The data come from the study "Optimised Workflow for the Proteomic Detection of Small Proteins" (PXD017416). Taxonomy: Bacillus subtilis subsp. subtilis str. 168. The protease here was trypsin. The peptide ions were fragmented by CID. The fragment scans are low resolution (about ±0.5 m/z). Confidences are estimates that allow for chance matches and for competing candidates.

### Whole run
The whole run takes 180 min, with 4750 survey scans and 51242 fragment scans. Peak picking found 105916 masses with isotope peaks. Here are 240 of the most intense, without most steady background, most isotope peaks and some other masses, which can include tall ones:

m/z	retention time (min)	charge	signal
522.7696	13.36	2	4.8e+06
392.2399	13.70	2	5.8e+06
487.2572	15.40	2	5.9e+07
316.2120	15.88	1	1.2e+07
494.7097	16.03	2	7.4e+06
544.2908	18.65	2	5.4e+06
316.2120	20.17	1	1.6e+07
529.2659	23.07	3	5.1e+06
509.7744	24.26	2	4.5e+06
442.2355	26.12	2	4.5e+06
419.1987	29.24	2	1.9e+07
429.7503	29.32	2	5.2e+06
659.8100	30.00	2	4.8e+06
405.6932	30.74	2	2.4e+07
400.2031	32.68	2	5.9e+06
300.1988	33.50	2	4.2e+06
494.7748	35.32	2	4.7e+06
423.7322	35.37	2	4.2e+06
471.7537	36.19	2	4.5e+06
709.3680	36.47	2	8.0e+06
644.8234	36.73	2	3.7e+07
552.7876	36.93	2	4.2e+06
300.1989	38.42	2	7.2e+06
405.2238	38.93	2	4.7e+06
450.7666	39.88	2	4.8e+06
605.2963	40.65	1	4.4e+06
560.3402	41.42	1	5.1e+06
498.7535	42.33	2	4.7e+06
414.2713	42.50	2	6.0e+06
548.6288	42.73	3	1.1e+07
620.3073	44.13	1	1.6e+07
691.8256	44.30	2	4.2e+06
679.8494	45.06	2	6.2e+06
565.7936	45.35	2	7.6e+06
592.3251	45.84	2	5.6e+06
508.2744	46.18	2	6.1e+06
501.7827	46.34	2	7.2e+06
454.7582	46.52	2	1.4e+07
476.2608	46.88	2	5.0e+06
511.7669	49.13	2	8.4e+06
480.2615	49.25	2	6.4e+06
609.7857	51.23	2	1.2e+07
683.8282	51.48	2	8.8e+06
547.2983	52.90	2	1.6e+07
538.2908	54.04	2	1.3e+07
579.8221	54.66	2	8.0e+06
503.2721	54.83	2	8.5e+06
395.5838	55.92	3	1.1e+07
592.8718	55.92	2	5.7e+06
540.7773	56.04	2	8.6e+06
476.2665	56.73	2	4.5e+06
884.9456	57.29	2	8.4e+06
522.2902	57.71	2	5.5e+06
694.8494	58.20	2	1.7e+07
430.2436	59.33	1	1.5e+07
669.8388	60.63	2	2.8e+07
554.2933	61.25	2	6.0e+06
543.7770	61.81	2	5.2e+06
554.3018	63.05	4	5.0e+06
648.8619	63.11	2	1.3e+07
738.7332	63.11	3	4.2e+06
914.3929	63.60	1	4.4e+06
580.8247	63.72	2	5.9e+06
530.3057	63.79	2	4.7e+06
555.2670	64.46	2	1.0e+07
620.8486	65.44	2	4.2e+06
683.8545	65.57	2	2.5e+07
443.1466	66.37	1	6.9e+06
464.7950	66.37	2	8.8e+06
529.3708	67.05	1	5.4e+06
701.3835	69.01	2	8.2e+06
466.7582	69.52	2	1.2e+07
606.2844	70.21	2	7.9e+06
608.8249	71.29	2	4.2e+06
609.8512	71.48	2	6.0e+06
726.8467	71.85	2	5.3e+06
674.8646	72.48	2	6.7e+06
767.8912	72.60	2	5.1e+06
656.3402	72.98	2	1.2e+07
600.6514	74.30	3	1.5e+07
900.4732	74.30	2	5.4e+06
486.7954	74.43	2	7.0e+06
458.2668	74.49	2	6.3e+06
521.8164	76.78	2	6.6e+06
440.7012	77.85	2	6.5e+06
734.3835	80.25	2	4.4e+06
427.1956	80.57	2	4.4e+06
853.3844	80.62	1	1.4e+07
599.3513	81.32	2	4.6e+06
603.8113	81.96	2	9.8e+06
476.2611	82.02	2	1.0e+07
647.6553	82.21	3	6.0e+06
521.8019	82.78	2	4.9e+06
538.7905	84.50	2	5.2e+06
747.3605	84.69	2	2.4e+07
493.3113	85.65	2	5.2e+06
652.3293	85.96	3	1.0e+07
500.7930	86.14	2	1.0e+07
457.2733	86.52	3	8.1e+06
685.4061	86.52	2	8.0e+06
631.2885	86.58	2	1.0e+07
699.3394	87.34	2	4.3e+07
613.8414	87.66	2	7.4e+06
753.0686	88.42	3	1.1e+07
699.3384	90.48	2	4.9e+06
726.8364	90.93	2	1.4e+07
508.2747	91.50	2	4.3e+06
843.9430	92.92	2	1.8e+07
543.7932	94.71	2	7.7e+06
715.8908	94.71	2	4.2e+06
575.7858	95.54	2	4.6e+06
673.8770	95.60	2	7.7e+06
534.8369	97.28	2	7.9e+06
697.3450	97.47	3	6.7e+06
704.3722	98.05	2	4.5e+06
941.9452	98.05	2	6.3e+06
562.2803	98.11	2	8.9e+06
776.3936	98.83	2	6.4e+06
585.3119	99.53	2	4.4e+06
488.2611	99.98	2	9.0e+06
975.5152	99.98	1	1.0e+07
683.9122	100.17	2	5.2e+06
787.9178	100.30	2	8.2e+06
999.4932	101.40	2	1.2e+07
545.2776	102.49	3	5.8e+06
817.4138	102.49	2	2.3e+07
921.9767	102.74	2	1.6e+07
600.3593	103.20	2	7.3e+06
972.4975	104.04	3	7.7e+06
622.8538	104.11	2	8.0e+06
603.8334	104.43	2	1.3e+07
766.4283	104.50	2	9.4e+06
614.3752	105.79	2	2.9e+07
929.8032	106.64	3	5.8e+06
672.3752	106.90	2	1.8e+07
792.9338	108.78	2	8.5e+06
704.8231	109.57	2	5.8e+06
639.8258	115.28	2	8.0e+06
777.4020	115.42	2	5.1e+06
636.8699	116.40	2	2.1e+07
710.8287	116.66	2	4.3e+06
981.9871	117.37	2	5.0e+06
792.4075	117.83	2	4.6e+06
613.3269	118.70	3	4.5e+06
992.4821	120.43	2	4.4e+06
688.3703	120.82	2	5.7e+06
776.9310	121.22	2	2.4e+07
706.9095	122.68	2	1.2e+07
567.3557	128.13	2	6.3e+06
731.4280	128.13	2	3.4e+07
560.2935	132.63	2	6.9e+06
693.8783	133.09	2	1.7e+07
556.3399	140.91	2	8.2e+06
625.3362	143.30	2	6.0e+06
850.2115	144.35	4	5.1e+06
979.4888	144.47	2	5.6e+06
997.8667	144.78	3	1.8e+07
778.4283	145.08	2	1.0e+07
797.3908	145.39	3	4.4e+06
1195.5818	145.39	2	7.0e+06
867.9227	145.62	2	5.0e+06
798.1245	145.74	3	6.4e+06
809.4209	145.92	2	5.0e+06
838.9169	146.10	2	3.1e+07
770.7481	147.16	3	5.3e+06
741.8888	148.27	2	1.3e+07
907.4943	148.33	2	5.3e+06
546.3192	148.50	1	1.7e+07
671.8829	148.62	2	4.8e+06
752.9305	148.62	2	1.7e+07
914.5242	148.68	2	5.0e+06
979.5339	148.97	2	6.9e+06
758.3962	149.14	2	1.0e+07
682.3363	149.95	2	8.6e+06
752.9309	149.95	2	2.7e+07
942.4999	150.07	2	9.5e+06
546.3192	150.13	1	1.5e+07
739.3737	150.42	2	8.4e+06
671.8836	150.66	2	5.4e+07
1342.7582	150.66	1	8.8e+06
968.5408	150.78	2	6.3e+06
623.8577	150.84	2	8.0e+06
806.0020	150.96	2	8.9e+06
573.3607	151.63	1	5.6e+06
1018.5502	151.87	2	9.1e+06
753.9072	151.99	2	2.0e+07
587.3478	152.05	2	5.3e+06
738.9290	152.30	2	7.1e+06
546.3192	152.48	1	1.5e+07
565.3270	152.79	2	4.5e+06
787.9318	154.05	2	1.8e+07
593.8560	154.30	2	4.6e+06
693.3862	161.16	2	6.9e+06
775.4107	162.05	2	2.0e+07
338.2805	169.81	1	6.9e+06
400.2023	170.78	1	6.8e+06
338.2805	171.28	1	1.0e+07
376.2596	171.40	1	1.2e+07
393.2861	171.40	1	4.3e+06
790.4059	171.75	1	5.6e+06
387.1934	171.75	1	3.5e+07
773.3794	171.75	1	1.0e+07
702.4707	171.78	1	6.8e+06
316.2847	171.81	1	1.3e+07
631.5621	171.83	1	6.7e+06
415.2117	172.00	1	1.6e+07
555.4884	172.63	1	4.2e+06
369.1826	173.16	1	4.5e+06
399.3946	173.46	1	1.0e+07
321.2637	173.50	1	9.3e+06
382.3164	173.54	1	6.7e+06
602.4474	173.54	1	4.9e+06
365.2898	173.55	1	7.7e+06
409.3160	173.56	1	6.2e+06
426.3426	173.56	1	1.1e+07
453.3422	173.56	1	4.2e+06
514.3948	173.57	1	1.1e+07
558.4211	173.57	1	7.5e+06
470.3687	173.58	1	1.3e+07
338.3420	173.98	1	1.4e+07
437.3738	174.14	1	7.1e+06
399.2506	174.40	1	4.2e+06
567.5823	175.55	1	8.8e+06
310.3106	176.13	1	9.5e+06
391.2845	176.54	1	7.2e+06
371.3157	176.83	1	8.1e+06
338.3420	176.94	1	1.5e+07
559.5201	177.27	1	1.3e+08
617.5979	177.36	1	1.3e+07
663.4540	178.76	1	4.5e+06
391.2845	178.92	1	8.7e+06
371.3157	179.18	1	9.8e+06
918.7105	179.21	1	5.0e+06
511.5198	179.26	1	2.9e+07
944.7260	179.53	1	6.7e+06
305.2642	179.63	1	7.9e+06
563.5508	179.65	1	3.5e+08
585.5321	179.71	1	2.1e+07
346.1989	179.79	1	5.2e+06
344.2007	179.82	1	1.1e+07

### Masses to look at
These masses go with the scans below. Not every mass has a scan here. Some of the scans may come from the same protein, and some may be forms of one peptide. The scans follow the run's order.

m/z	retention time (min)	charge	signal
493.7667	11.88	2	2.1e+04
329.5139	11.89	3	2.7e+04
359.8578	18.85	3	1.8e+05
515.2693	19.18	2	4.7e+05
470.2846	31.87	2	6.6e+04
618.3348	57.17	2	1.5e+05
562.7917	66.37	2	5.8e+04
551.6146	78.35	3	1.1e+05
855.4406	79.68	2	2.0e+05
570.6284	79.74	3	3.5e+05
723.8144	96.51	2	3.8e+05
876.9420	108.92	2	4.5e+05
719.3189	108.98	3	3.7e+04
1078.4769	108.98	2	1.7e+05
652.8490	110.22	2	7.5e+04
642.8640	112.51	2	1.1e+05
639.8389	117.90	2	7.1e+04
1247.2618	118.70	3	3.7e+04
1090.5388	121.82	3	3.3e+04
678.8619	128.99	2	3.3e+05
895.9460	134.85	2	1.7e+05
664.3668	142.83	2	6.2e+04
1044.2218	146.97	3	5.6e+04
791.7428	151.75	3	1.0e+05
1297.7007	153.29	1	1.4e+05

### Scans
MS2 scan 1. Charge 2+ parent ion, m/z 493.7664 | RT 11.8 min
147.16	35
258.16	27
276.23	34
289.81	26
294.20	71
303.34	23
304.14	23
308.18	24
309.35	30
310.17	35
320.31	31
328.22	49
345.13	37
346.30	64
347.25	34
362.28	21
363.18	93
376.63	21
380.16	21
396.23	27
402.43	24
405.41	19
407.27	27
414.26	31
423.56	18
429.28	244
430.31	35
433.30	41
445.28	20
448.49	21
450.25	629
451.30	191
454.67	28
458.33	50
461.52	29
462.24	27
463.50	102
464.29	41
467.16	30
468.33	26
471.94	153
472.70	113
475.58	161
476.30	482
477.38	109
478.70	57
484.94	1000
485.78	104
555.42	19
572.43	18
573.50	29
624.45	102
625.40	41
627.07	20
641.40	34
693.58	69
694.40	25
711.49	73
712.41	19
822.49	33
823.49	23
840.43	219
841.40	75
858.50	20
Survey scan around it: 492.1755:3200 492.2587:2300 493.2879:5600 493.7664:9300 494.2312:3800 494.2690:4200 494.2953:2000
Peaks accounted for: p-H2O^2+ at 484.94 | y4 at 476.30 | y8^2+ at 429.28 | b8 at 840.43 | y4 isotope at 477.38 | b6 at 624.45 | y3 at 363.18 | b8 isotope at 841.40 | b7 at 711.49 | y4-H2O at 458.33 | b6 isotope at 625.40 | y1 at 147.16 | y2 at 276.23 | b8-H2O at 822.49 | b4 at 414.26 | y2-H2O at 258.16 | b4-H2O at 396.23 | b7 isotope at 712.41 | y5-H2O at 555.42
Match: EGRAPISEK
Estimated confidence: very high
Protein: Lactate utilization protein B (lutB, O07021)

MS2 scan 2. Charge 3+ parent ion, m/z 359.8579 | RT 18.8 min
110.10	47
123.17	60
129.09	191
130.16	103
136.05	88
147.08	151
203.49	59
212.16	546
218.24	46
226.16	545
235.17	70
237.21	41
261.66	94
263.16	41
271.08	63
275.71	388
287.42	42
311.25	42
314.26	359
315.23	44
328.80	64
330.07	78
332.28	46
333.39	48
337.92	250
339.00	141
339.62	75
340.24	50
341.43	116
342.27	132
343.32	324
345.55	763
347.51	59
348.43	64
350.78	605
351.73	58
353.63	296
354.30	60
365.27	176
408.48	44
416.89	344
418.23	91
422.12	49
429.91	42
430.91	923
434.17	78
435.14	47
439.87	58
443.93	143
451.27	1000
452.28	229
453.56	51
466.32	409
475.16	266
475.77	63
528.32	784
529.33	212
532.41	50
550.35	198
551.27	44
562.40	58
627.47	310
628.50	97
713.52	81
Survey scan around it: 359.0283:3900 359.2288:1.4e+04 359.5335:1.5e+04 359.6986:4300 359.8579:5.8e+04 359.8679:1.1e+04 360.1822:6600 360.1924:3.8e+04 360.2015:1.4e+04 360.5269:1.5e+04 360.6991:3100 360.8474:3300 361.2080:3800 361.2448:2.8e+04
Peaks accounted for: b4 at 451.27 | b7^2+ at 430.91 | y4 at 528.32 | b4^2+ at 226.16 | b8^2+ at 466.32 | b5^2+ at 275.71 | y5^2+ or b3 at 314.26 | y5 at 627.47 | b4 isotope at 452.28 | y4 isotope at 529.33 | b5 at 550.35 | b2^2+ or y1-H2O at 129.09 | y3 at 365.27 | y1 at 147.08 | y5 isotope at 628.50 | imm(Y) at 136.05 | b6 at 713.52 | y8^2+ at 439.87 | imm(H) at 110.10 | y2 at 218.24 | b5 isotope at 551.27
Match: [Carbamyl]-RGGHVYFAK
Estimated confidence: moderate
Protein: Lactate utilization protein B (lutB, O07021), if the peptide is right

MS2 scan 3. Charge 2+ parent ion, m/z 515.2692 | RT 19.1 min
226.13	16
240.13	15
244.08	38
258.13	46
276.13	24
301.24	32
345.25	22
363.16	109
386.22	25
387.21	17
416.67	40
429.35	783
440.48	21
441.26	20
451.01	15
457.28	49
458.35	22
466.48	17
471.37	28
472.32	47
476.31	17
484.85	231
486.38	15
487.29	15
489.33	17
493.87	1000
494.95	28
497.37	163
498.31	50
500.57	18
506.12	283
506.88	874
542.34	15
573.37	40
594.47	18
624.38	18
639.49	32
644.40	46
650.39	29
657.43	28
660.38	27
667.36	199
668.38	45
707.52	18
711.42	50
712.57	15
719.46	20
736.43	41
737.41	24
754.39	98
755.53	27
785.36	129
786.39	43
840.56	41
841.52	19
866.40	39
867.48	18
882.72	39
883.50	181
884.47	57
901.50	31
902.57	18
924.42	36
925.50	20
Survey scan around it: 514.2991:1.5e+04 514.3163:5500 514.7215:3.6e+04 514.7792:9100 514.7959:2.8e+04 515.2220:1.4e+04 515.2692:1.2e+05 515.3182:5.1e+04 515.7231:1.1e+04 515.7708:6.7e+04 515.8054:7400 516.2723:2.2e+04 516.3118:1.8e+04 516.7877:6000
Relative to scan 1, this peptide measures about 43.01 Da heavier. Recurring here: scan 1's y2, y3 and y8^2+. Moved by the same mass: that scan's b4 to 457.28, b6 to 667.36, b7 to 754.39, b8 to 883.50.
Peaks accounted for: y8^2+ at 429.35 | p-H2O^2+ at 506.12 | b6 at 667.36 | b8 at 883.50 | y3 at 363.16 | b7 at 754.39 | b8 isotope at 884.47 | b4 at 457.28 | y2-H2O at 258.13 | y6 at 644.40 | b6 isotope at 668.38 | y8-NH3 at 840.56 | b7-H2O at 736.43 | y5 at 573.37 | b8-NH3 at 866.40 | b6-NH3 at 650.39 | b7 isotope at 755.53 | b3 at 386.22 | y2 at 276.13 | y3-H2O at 345.25 | y8-NH3 isotope at 841.52 | b8-NH3 isotope at 867.48
Match: [Carbamyl]-EGRAPISEK
Estimated confidence: high
Protein: Lactate utilization protein B (lutB, O07021)

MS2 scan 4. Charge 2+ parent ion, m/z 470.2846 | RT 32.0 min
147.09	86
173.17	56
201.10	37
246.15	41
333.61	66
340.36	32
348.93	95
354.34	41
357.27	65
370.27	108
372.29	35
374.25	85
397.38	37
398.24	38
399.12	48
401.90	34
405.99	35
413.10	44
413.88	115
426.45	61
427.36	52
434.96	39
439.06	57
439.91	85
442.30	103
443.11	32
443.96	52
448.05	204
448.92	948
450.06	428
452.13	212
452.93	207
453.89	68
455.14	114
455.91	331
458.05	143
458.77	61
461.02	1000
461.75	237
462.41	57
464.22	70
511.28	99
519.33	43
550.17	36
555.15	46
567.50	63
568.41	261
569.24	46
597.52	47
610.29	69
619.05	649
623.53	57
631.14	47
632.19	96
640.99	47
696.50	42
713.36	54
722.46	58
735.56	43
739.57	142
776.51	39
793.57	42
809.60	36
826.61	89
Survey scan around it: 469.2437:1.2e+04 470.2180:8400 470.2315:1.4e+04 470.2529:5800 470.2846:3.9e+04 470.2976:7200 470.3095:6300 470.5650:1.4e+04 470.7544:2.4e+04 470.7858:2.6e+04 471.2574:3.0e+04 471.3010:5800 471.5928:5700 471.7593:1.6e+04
Peaks accounted for: p-H2O^2+ at 461.02 | y6 at 568.41 | y7 at 739.57 | y8^2+ at 413.88 | y7^2+ at 370.27 | y5 at 511.28 | y8 at 826.61 | y1 at 147.09 | y3 at 357.27 | y7-NH3 at 722.46 | a2 at 173.17 | y6 isotope at 569.24 | b8 at 793.57 | b3-H2O at 354.34 | b8-NH3 at 776.51 | b2 at 201.10 | b3 at 372.29
Match: ISK[Carbamyl]GPGPLK
Estimated confidence: high
Alternatives: [Carbamyl]-ISKGPGPLK - very low
Protein: Lactate utilization protein B (lutB, O07021)

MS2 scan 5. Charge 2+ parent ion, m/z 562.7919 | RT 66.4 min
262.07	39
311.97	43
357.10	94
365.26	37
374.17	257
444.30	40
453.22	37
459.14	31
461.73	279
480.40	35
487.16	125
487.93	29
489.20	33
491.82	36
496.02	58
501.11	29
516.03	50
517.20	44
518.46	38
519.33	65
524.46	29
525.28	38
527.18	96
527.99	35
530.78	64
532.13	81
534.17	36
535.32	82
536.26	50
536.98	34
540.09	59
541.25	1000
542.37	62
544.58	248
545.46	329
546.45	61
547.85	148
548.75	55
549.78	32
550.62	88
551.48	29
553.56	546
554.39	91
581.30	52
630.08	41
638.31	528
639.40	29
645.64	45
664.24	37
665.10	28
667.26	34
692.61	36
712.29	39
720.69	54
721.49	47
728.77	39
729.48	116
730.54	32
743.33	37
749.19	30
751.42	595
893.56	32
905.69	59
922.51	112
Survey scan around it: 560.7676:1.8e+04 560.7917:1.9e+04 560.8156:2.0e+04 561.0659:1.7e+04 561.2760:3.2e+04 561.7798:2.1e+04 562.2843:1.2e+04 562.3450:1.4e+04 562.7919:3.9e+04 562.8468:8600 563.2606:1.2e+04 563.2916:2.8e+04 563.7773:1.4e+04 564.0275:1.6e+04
Peaks accounted for: y7 at 751.42 | p-H2O^2+ at 553.56 | y6 at 638.31 | y8^2+ at 461.73 | b3 at 374.17 | b4 at 487.16 | y8 at 922.51 | b5-NH3 or y9^2+ at 527.18 | b3-NH3 at 357.10 | y5 at 581.30 | b7-NH3 at 743.33 | y3 at 365.26 | y6 isotope at 639.40
Match: AMK[Carbamyl]IGTDAFK
Estimated confidence: high
Protein: Lactate utilization protein B (lutB, O07021)

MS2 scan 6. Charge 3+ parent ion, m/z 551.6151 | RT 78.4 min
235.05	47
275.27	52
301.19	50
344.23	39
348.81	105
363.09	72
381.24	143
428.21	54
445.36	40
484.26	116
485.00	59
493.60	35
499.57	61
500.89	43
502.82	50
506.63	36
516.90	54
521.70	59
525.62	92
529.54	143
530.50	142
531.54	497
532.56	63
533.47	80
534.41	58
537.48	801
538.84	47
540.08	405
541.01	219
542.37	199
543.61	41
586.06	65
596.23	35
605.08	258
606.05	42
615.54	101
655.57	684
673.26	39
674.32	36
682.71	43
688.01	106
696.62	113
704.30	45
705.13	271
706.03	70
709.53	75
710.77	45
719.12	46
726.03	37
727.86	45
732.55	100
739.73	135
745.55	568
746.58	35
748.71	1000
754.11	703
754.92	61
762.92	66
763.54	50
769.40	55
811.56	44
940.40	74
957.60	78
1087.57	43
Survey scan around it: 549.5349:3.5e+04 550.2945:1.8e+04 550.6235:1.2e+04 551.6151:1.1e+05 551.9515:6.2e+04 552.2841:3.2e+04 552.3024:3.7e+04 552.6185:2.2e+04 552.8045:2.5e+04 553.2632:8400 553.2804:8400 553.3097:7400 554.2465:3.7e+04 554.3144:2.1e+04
Peaks accounted for: y12^2+ at 748.71 | b12^2+ at 754.11 | y11^2+ at 655.57 | y5-H2O at 531.54 | y10^2+ at 605.08 | y3 at 381.24 | y12-H2O^2+ at 739.73 | y8^2+ at 484.26 | y6 at 696.62 | y6^2+ at 348.81 | b7 at 957.60 | y5-H2O isotope at 532.56 | y7 at 811.56 | b3 at 445.36 | b2 at 344.23
Match: [Carbamyl]-NWTQIRDFPAPHK
Estimated confidence: high
Protein: Lactate utilization protein B (lutB, O07021)

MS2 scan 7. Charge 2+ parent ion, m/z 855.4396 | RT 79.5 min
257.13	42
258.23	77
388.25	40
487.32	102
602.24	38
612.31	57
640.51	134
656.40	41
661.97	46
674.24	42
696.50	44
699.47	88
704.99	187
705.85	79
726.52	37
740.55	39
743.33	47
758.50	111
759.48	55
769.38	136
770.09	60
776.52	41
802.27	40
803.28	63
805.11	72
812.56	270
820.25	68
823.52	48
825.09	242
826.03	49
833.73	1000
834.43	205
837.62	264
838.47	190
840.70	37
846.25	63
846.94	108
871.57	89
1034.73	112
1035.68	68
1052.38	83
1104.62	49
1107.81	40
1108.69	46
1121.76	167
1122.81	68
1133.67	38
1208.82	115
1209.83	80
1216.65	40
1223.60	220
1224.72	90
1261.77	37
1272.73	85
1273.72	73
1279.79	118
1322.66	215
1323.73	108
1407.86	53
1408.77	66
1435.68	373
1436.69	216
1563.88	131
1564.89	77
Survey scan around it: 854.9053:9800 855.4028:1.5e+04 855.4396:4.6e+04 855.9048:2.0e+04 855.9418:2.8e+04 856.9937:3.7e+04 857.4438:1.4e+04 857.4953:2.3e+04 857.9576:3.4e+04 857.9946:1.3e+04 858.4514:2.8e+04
Peaks accounted for: b13 at 1435.68 | b11 at 1223.60 | b13 isotope at 1436.69 | b12 at 1322.66 | y12^2+ at 704.99 | y9 at 1121.76 | y13^2+ at 769.38 | y11^2+ at 640.51 | b14 at 1563.88 | y11 at 1279.79 | y10 at 1208.82 | y8 at 1034.73 | y6 at 758.50 | b12 isotope at 1323.73 | y4 at 487.32 | b11 isotope at 1224.72 | y7 at 871.57 | y10 isotope at 1209.83 | b14 isotope at 1564.89 | y2-NH3 at 258.23 | y14^2+ at 805.11 | y9 isotope at 1122.81 | y8 isotope at 1035.68 | y12 at 1408.77 | b11^2+ at 612.31 | y6 isotope at 759.48 | y9-NH3 at 1104.62 | b10 at 1108.69 | y2-H2O at 257.13 | y3 at 388.25 | y6-H2O at 740.55 | y11-H2O at 1261.77
Match: TAEEASSYIRDVIQK
Estimated confidence: very high
Protein: Lactate utilization protein B (lutB, O07021)

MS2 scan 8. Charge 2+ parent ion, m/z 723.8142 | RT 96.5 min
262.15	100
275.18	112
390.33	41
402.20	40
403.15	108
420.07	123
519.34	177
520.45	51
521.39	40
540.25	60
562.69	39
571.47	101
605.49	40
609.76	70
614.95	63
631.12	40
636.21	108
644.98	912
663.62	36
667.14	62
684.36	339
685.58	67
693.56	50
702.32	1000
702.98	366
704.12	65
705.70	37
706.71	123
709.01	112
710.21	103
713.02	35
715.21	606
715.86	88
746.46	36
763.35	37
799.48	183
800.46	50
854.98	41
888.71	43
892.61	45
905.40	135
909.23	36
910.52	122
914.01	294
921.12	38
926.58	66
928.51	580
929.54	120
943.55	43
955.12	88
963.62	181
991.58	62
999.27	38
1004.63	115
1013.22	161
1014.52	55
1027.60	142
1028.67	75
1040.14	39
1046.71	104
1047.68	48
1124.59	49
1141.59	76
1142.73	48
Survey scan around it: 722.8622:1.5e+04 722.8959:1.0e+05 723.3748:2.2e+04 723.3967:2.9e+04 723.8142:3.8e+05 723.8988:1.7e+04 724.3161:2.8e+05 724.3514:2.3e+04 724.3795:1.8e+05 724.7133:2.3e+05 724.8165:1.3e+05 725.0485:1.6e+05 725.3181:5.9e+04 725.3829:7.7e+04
Peaks accounted for: y10^2+ at 644.98 | p-H2O^2+ at 715.21 | y7 at 928.51 | y5 at 684.36 | y6 at 799.48 | b4 at 519.34 | y8 at 1027.60 | y7-H2O at 910.52 | y7 isotope at 929.54 | y2 at 275.18 | b3-NH3 at 403.15 | y9^2+ at 571.47 | y9 at 1141.59 | y8 isotope at 1028.67 | b7 at 926.58 | b4 isotope at 520.45 | y6 isotope at 800.46 | y9-NH3 at 1124.59 | y9 isotope at 1142.73 | y3 at 390.33 | b3-H2O at 402.20 | y4 at 521.39 | b6 at 763.35
Match: [Carbamyl]-DFNVEDYMDKK
Estimated confidence: moderate
Protein: 3-oxoacyl-[acyl-carrier-protein] synthase 2 (fabF, O34340), if the peptide is right

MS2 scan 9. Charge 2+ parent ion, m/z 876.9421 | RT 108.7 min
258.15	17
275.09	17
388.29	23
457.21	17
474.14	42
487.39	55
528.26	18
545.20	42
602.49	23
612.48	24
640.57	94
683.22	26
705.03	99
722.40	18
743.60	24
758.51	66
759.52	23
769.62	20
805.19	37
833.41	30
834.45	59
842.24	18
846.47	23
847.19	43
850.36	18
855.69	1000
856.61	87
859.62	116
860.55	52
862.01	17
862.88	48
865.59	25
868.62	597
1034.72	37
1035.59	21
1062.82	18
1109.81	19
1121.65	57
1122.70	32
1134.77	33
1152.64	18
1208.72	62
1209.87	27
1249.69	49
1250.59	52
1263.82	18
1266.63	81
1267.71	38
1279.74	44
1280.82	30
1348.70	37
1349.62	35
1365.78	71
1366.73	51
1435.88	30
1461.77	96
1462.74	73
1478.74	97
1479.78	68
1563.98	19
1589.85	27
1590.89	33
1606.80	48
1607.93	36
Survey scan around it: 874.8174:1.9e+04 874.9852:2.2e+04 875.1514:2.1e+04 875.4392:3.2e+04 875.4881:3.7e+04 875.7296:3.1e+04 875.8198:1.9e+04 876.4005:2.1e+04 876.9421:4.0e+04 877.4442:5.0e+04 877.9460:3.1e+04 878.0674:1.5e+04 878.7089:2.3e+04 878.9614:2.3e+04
Relative to scan 7, this peptide measures about 43.00 Da heavier. Shared peaks include that scan's y6, y8, y9, y10, y11, y11^2+, y12^2+ and y14^2+. Shifted by that mass: scan 7's b11 to 1266.63, b12 to 1365.78, b13 to 1478.74, b14 to 1606.80.
Peaks accounted for: y12^2+ at 705.03 | b13 at 1478.74 | b13-NH3 at 1461.77 | y11^2+ at 640.57 | b11 at 1266.63 | b13-NH3 isotope at 1462.74 | b12 at 1365.78 | b13 isotope at 1479.78 | y6 at 758.51 | y10 at 1208.72 | y9 at 1121.65 | y4 at 487.39 | b12 isotope at 1366.73 | b11-NH3 at 1249.69 | b14 at 1606.80 | y11 at 1279.74 | b4 at 474.14 | b5 at 545.20 | b11 isotope at 1267.71 | b12-NH3 at 1348.70 | y8 at 1034.72 | y14^2+ at 805.19 | b14 isotope at 1607.93 | b12-NH3 isotope at 1349.62 | y14-H2O at 1590.89 | y9 isotope at 1122.70 | y11 isotope at 1280.82 | b14-NH3 at 1589.85 | y10 isotope at 1209.87 | y6 isotope at 759.52 | y5 at 602.49 | y3 at 388.29 | y8 isotope at 1035.59 | y2-NH3 at 258.15
Match: [Carbamyl]-TAEEASSYIRDVIQK
Estimated confidence: high
Protein: Lactate utilization protein B (lutB, O07021)

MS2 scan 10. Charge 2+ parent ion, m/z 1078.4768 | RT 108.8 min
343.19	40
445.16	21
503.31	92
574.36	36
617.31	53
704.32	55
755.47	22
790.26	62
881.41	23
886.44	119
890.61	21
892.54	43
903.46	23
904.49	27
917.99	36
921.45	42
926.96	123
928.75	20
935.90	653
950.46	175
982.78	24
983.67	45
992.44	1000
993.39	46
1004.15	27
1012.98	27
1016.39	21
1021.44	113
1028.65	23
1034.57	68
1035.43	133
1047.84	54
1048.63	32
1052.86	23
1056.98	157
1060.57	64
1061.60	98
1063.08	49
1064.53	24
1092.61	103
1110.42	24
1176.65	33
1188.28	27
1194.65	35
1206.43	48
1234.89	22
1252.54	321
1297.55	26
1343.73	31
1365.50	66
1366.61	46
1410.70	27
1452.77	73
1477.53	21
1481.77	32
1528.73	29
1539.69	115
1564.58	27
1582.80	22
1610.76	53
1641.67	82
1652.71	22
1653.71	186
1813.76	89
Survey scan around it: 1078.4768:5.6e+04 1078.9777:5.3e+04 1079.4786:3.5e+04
Peaks accounted for: y18^2+ at 992.44 | y17^2+ at 935.90 | y11 at 1252.54 | b15 at 1653.71 | y8 at 950.46 | y17-H2O^2+ at 926.96 | b8-H2O at 886.44 | y14 at 1539.69 | y9 at 1021.44 | y10 at 1092.61 | y4 at 503.31 | b16 at 1813.76 | y13 at 1452.77 | y12 at 1365.50 | y7 at 790.26 | b6 at 704.32 | y15 at 1610.76 | b5 at 617.31 | b11 at 1206.43 | b12 at 1366.61 | y3 at 343.19 | y5 at 574.36 | b8 at 904.49 | b14-H2O at 1564.58 | b9 at 1064.53 | b14 at 1582.80
Match: [Carbamyl]-ELPYASSLC[Carbamidomethyl]AAC[Carbamidomethyl]SEAC[Carbamidomethyl]PVK
Estimated confidence: high
Protein: Lactate utilization protein B (lutB, O07021)

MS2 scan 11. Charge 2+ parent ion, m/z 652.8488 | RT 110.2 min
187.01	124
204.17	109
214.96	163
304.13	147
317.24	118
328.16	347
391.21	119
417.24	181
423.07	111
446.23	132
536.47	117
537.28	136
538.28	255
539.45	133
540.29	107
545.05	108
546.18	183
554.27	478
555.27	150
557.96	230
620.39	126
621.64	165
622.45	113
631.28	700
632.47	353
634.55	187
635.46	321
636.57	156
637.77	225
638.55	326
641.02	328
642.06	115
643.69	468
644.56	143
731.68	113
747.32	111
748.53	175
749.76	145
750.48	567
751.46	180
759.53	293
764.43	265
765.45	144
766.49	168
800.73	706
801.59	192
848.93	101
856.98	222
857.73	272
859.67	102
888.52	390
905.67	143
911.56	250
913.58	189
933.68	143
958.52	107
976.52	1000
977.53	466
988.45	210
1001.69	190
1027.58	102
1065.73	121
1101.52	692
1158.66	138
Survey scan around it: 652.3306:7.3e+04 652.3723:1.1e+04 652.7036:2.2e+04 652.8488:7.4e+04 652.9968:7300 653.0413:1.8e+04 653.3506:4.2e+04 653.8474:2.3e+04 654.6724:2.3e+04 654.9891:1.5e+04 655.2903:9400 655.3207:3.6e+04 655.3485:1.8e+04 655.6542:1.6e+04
Peaks accounted for: y6 at 631.28 | b9 at 1101.52 | p-H2O^2+ at 643.69 | y8 at 888.52 | y6 isotope at 632.47 | y7 at 759.53 | y10^2+ at 557.96 | b8 at 988.45 | y9 at 1001.69 | b4 at 546.18 | b3 at 417.24 | b2 at 304.13 | b10 at 1158.66 | y4 at 446.23 | y3 at 317.24 | y2 at 204.17
Match: [Carbamyl]-FIIEQGQEIGK
Estimated confidence: high
Protein: Uncharacterized isomerase YfhB (yfhB, O31570)

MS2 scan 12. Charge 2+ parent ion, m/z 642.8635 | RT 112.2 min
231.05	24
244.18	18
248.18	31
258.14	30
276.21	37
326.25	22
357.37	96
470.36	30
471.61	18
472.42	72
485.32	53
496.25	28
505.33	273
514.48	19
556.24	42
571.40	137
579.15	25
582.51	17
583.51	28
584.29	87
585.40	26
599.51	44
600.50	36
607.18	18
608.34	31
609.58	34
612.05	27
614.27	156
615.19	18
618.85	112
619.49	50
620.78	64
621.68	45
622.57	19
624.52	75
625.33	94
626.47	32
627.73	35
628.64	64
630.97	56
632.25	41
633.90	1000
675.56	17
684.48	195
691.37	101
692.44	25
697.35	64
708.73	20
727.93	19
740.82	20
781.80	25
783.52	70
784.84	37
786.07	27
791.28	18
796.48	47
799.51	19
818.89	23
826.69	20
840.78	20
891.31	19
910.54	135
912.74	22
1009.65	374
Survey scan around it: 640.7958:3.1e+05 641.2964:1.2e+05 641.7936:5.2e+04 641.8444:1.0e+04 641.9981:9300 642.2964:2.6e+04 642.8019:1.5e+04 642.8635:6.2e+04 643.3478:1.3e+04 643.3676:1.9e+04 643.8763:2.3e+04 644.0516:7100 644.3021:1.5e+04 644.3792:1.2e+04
Peaks accounted for: p-H2O^2+ at 633.90 | y9 at 1009.65 | y9^2+ at 505.33 | y6 at 684.48 | y5 at 571.40 | b8-H2O at 910.54 | y3 at 357.37 | b5-NH3 at 584.29 | y4 at 472.42 | y7 at 783.52 | b6-NH3 at 697.35 | b4-NH3 at 485.32 | b7-NH3 at 796.48 | b2 at 276.21 | a2 at 248.18 | b2-H2O at 258.14 | b5-NH3 isotope at 585.40 | y2 at 244.18
Match: QFPEVLVDLPK
Estimated confidence: very high
Protein: Uncharacterized isomerase YfhB (yfhB, O31570)

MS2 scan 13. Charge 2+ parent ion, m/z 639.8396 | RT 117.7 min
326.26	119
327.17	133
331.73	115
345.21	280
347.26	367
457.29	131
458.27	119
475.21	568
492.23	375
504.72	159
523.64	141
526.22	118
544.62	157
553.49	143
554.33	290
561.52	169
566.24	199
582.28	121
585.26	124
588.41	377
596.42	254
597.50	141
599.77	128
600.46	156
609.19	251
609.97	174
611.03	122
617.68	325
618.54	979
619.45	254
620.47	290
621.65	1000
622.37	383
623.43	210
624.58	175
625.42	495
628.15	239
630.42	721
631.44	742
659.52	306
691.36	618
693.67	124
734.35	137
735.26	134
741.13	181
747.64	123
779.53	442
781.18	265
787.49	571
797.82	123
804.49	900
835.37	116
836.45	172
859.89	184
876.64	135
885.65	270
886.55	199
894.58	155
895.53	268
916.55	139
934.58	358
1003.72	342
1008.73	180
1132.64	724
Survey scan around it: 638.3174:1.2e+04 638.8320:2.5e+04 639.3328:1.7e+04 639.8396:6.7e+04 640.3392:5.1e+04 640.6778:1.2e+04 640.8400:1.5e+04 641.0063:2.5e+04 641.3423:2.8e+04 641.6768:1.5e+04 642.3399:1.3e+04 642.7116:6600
Peaks accounted for: b7 at 804.49 | b10 at 1132.64 | b6 at 691.36 | y7 at 787.49 | y4 at 475.21 | y5 at 588.41 | b4 at 492.23 | y3 at 347.26 | y8 at 934.58 | b9 at 1003.72 | y6 at 659.52 | b5 at 620.47 | b3 at 345.21 | y8-H2O at 916.55 | b3-H2O at 327.17 | y4-H2O at 457.29
Match: [Carbamyl]-STLFQALQAEK
Estimated confidence: high
Protein: Putative quinone oxidoreductase YhfP (yhfP, O07615)

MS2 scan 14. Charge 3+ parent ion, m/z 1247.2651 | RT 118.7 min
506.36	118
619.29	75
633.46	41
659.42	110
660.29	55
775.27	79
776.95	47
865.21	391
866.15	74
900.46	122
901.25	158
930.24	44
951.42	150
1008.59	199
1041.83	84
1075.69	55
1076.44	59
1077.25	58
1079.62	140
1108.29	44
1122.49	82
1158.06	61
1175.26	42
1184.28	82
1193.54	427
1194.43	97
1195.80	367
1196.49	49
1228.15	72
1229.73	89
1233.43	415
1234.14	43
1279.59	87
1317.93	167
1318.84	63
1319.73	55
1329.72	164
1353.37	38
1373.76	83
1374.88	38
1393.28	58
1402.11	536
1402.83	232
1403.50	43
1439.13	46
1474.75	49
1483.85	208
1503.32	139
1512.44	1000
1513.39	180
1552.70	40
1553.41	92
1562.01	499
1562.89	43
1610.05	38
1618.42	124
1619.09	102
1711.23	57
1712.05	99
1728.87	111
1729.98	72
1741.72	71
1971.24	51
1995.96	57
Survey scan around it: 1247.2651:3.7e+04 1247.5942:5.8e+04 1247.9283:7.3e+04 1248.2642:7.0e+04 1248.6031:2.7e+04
Peaks accounted for: y28^2+ at 1402.11 | y23^2+ at 1193.54 | y17^2+ at 865.21 | y13 at 1317.93 | y26^2+ at 1329.72 | y19^2+ at 951.42 | y18^2+ at 900.46 | b4 at 506.36 | y17 at 1728.87 | y13^2+ at 659.42 | y17-NH3 at 1712.05 | y25^2+ at 1279.59 | y23-H2O^2+ at 1184.28 | b5 at 619.29 | y17 isotope at 1729.98 | y13 isotope at 1318.84 | y22^2+ at 1158.06 | y21^2+ at 1076.44 | y34^2+ at 1711.23 | b27-H2O^2+ at 1353.37
Match: [Carbamyl]-IYGEIVGYGSTGDAYHITAPAQDGEGGARAMQEAIK
Estimated confidence: very low
Protein: 3-oxoacyl-[acyl-carrier-protein] synthase 2 (fabF, O34340), if the peptide is right

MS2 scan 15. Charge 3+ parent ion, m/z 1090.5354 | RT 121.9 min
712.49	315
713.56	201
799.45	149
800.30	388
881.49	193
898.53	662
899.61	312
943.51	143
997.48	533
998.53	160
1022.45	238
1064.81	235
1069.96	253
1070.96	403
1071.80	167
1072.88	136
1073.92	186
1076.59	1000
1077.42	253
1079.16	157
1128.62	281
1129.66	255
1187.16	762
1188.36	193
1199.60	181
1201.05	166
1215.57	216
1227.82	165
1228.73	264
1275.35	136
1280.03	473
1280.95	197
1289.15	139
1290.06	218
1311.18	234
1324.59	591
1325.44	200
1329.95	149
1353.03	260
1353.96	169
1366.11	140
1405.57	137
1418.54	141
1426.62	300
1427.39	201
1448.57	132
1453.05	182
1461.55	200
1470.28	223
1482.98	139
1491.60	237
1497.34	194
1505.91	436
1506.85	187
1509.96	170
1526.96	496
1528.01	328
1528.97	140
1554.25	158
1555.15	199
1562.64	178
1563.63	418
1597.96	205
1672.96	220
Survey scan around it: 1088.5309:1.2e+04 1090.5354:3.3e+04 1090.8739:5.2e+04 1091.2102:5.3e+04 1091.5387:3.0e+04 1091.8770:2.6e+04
Peaks accounted for: b8 at 898.53 | b25^2+ at 1324.59 | b9 at 997.48 | y14 at 1526.96 | y25^2+ at 1280.03 | y14 isotope at 1528.01 | b6 at 712.49 | b8 isotope at 899.61 | b27^2+ at 1426.62 | b10 at 1128.62 | b26^2+ at 1353.03 | b16 at 1672.96 | y11 at 1215.57 | y15 at 1597.96 | b8-NH3 at 881.49 | b30^2+ at 1562.64 | b11 at 1227.82 | b9 isotope at 998.53 | y15^2+ at 799.45
Match: [Carbamyl]-VIQRGDADVMVTGGTEAPLTRMSFAGFSANK
Estimated confidence: very low
Protein: 3-oxoacyl-[acyl-carrier-protein] synthase 2 (fabF, O34340), if the peptide is right

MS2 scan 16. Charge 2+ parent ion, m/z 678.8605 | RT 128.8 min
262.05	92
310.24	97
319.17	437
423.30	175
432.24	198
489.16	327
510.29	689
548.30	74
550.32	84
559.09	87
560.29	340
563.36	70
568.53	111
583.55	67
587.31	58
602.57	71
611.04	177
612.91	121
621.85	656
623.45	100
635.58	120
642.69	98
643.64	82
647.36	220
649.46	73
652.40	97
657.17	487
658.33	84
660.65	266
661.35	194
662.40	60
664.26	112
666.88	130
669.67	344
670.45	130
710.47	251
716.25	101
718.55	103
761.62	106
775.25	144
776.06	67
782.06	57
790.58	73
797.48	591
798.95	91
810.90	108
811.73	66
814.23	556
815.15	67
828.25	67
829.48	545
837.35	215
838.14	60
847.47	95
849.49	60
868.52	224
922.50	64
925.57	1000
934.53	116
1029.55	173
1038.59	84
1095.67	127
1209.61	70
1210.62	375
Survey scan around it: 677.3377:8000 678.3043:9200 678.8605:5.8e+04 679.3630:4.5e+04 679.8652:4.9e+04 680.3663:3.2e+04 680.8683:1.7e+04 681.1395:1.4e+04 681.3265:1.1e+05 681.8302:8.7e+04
Peaks accounted for: y9 at 925.57 | y4 at 510.29 | y12^2+ at 621.85 | y7 at 797.48 | b9-H2O at 829.48 | b3 at 319.17 | b12 at 1210.62 | p-H2O^2+ at 669.67 | b6 at 560.29 | b5 at 489.16 | y6 at 710.47 | y8 at 868.52 | b7 at 647.36 | b4 at 432.24 | y3 at 423.30 | b11-H2O at 1029.55 | y11 at 1095.67 | b10 at 934.53 | y5 at 623.45 | y2 at 310.24 | b9 at 847.47 | b2 at 262.05 | y10 at 1038.59 | y11^2+ at 548.30
Match: [Carbamyl]-AFGLGASSLSLYK
Estimated confidence: high
Protein: Lactate utilization protein B (lutB, O07021)

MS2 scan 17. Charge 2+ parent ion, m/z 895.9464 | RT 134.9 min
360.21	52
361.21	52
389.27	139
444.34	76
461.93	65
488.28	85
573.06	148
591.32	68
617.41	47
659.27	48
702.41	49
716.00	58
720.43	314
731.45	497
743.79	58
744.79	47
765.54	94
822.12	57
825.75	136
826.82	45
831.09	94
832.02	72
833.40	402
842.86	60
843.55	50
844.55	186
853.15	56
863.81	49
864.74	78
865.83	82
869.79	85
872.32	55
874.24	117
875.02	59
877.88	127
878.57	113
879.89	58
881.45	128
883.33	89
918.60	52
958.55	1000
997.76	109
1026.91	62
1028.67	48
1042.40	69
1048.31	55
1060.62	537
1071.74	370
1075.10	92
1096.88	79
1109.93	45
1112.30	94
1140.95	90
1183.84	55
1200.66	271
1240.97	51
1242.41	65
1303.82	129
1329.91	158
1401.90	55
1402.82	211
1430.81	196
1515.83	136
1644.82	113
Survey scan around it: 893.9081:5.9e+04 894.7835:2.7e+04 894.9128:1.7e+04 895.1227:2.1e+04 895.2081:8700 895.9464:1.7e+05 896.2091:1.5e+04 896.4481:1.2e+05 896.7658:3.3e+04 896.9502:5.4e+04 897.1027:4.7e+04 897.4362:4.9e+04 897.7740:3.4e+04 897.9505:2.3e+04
Peaks accounted for: y8 at 958.55 | b9 at 1060.62 | y6 at 731.45 | b7 at 833.40 | y9 at 1071.74 | b6 at 720.43 | y10 at 1200.66 | b12 at 1402.82 | y12 at 1430.81 | y7 at 844.55 | y11 at 1329.91 | y3 at 389.27 | b13 at 1515.83 | b11 at 1303.82 | b14 at 1644.82 | y14^2+ at 831.09 | y13^2+ at 765.54 | y4 at 488.28 | b4-H2O at 444.34 | b5 at 591.32 | y12^2+ at 716.00 | y14-H2O^2+ at 822.12 | b3 at 361.21 | b6-H2O at 702.41 | y5 at 617.41
Match: [Carbamyl]-SMVTEEINLNEVLEK
Estimated confidence: high
Protein: Lactate utilization protein B (lutB, O07021)

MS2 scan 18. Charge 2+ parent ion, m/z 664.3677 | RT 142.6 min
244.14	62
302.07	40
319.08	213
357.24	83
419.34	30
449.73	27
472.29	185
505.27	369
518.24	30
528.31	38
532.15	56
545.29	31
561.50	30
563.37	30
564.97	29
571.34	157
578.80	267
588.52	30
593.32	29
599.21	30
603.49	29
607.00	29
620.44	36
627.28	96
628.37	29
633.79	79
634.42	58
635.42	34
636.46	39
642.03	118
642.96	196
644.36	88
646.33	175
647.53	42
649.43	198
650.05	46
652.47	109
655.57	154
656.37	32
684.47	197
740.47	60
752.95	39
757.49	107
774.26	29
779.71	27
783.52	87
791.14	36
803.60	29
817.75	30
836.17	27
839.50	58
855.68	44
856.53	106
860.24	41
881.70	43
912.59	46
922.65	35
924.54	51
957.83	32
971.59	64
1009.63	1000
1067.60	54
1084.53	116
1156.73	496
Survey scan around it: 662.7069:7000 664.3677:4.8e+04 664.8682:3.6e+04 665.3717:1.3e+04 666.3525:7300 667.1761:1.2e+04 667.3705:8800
Relative to scan 12, this peptide measures about 43.01 Da heavier. Shared peaks include that scan's y2, y3, y4, y5, y6, y7, y9 and y9^2+. Moved by the same mass: that scan's b2 to 319.08.
Peaks accounted for: y9 at 1009.63 | y10 at 1156.73 | y9^2+ at 505.27 | y10^2+ at 578.80 | b2 at 319.08 | y6 at 684.47 | y4 at 472.29 | y5 at 571.34 | p-H2O^2+ at 655.57 | b9 at 1084.53 | b6 at 757.49 | b7 at 856.53 | b5-NH3 at 627.28 | b5 at 644.36 | y7 at 783.52 | y3 at 357.24 | b8 at 971.59 | y2 at 244.14 | b6-NH3 at 740.47 | b7-NH3 at 839.50 | b9-NH3 at 1067.60 | y8 at 912.59 | b2-NH3 at 302.07 | b4-NH3 at 528.31 | b4 at 545.29 | b5-NH3 isotope at 628.37
Match: [Carbamyl]-QFPEVLVDLPK
Estimated confidence: high
Protein: Uncharacterized isomerase YfhB (yfhB, O31570)

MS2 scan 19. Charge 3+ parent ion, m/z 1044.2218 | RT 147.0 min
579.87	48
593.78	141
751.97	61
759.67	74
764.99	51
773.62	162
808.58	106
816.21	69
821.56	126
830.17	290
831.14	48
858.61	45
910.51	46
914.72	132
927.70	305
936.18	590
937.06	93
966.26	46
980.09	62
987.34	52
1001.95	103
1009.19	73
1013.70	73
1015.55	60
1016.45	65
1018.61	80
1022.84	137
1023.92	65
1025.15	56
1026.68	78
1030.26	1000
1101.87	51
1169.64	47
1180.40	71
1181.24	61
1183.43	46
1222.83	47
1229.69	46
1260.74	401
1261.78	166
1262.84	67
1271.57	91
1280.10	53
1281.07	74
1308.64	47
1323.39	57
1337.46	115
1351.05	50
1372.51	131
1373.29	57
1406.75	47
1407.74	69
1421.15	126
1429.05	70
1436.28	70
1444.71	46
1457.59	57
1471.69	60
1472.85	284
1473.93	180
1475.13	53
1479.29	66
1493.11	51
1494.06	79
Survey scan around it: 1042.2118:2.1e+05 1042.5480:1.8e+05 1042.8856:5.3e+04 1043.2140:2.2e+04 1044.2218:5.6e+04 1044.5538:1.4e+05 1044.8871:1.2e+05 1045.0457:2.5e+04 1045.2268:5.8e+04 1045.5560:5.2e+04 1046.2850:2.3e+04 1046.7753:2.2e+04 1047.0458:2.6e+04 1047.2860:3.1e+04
Peaks accounted for: b16^2+ at 936.18 | y13 at 1260.74 | b14^2+ at 830.17 | y15 at 1472.85 | y15 isotope at 1473.93 | b13^2+ at 773.62 | b10^2+ at 593.78 | y20^2+ at 1022.84 | b25^2+ at 1372.51 | b17^2+ at 1001.95 | b23-H2O^2+ or b23-NH3^2+ at 1271.57 | b23^2+ at 1280.10
Match: [Carbamyl]-GPRRVSPFFVPMMIPDMATGQISIALGAK
Estimated confidence: moderate
Protein: 3-oxoacyl-[acyl-carrier-protein] synthase 2 (fabF, O34340), if the peptide is right

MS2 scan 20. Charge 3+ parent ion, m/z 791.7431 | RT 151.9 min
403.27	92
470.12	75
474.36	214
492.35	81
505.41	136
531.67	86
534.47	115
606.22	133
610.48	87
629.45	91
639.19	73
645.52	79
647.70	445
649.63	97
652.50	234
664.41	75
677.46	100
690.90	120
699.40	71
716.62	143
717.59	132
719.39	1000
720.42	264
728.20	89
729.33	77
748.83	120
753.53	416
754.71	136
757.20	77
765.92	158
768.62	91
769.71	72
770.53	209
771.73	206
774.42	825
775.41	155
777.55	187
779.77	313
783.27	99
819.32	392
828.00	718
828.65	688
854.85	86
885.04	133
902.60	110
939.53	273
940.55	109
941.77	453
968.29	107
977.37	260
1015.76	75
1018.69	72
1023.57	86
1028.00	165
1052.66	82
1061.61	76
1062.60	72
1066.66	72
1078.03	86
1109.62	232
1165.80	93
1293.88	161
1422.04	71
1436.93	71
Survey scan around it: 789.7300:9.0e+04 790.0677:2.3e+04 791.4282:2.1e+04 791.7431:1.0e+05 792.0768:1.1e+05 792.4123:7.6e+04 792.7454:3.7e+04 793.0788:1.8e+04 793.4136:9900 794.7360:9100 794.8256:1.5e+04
Peaks accounted for: none
Match: no reliable match

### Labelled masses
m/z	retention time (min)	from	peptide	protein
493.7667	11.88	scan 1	EGRAPISEK	lutB
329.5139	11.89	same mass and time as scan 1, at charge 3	EGRAPISEK	lutB
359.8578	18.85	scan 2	[Carbamyl]-RGGHVYFAK (uncertain)	lutB, if the peptide is right
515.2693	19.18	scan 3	[Carbamyl]-EGRAPISEK	lutB
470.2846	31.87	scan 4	ISK[Carbamyl]GPGPLK (site uncertain)	lutB
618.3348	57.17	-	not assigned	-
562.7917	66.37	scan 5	AMK[Carbamyl]IGTDAFK	lutB
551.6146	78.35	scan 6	[Carbamyl]-NWTQIRDFPAPHK	lutB
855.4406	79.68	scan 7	TAEEASSYIRDVIQK	lutB
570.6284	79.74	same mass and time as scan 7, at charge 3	TAEEASSYIRDVIQK	lutB
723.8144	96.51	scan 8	[Carbamyl]-DFNVEDYMDKK (uncertain)	fabF, if the peptide is right
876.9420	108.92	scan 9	[Carbamyl]-TAEEASSYIRDVIQK	lutB
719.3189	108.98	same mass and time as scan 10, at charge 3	[Carbamyl]-ELPYASSLC[Carbamidomethyl]AAC[Carbamidomethyl]SEAC[Carbamidomethyl]PVK	lutB
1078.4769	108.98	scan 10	[Carbamyl]-ELPYASSLC[Carbamidomethyl]AAC[Carbamidomethyl]SEAC[Carbamidomethyl]PVK	lutB
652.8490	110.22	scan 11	[Carbamyl]-FIIEQGQEIGK	yfhB
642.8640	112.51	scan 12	QFPEVLVDLPK	yfhB
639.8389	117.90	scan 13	[Carbamyl]-STLFQALQAEK	yhfP
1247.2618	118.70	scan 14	[Carbamyl]-IYGEIVGYGSTGDAYHITAPAQDGEGGARAMQEAIK (only a guess)	fabF, if the peptide is right
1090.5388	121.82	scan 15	[Carbamyl]-VIQRGDADVMVTGGTEAPLTRMSFAGFSANK (only a guess)	fabF, if the peptide is right
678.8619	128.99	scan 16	[Carbamyl]-AFGLGASSLSLYK	lutB
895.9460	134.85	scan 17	[Carbamyl]-SMVTEEINLNEVLEK	lutB
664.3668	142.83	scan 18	[Carbamyl]-QFPEVLVDLPK	yfhB
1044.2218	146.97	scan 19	[Carbamyl]-GPRRVSPFFVPMMIPDMATGQISIALGAK (uncertain)	fabF, if the peptide is right
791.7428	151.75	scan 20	not assigned	-
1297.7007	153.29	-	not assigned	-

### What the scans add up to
- Scans 1, 3, 4, 5, 6, 7, 9, 10, 16 and 17: 8 peptides of Lactate utilization protein B (lutB, O07021). These scans cover residues 2-11, 89-103, 114-128, 358-376, 394-402, 407-419 and 438-459 of its 479 residues. Scan 2 may belong here too.
- Scans 11, 12 and 18: 2 peptides of Uncharacterized isomerase YfhB (yfhB, O31570). These scans cover residues 183-193 and 250-260 of its 293 residues.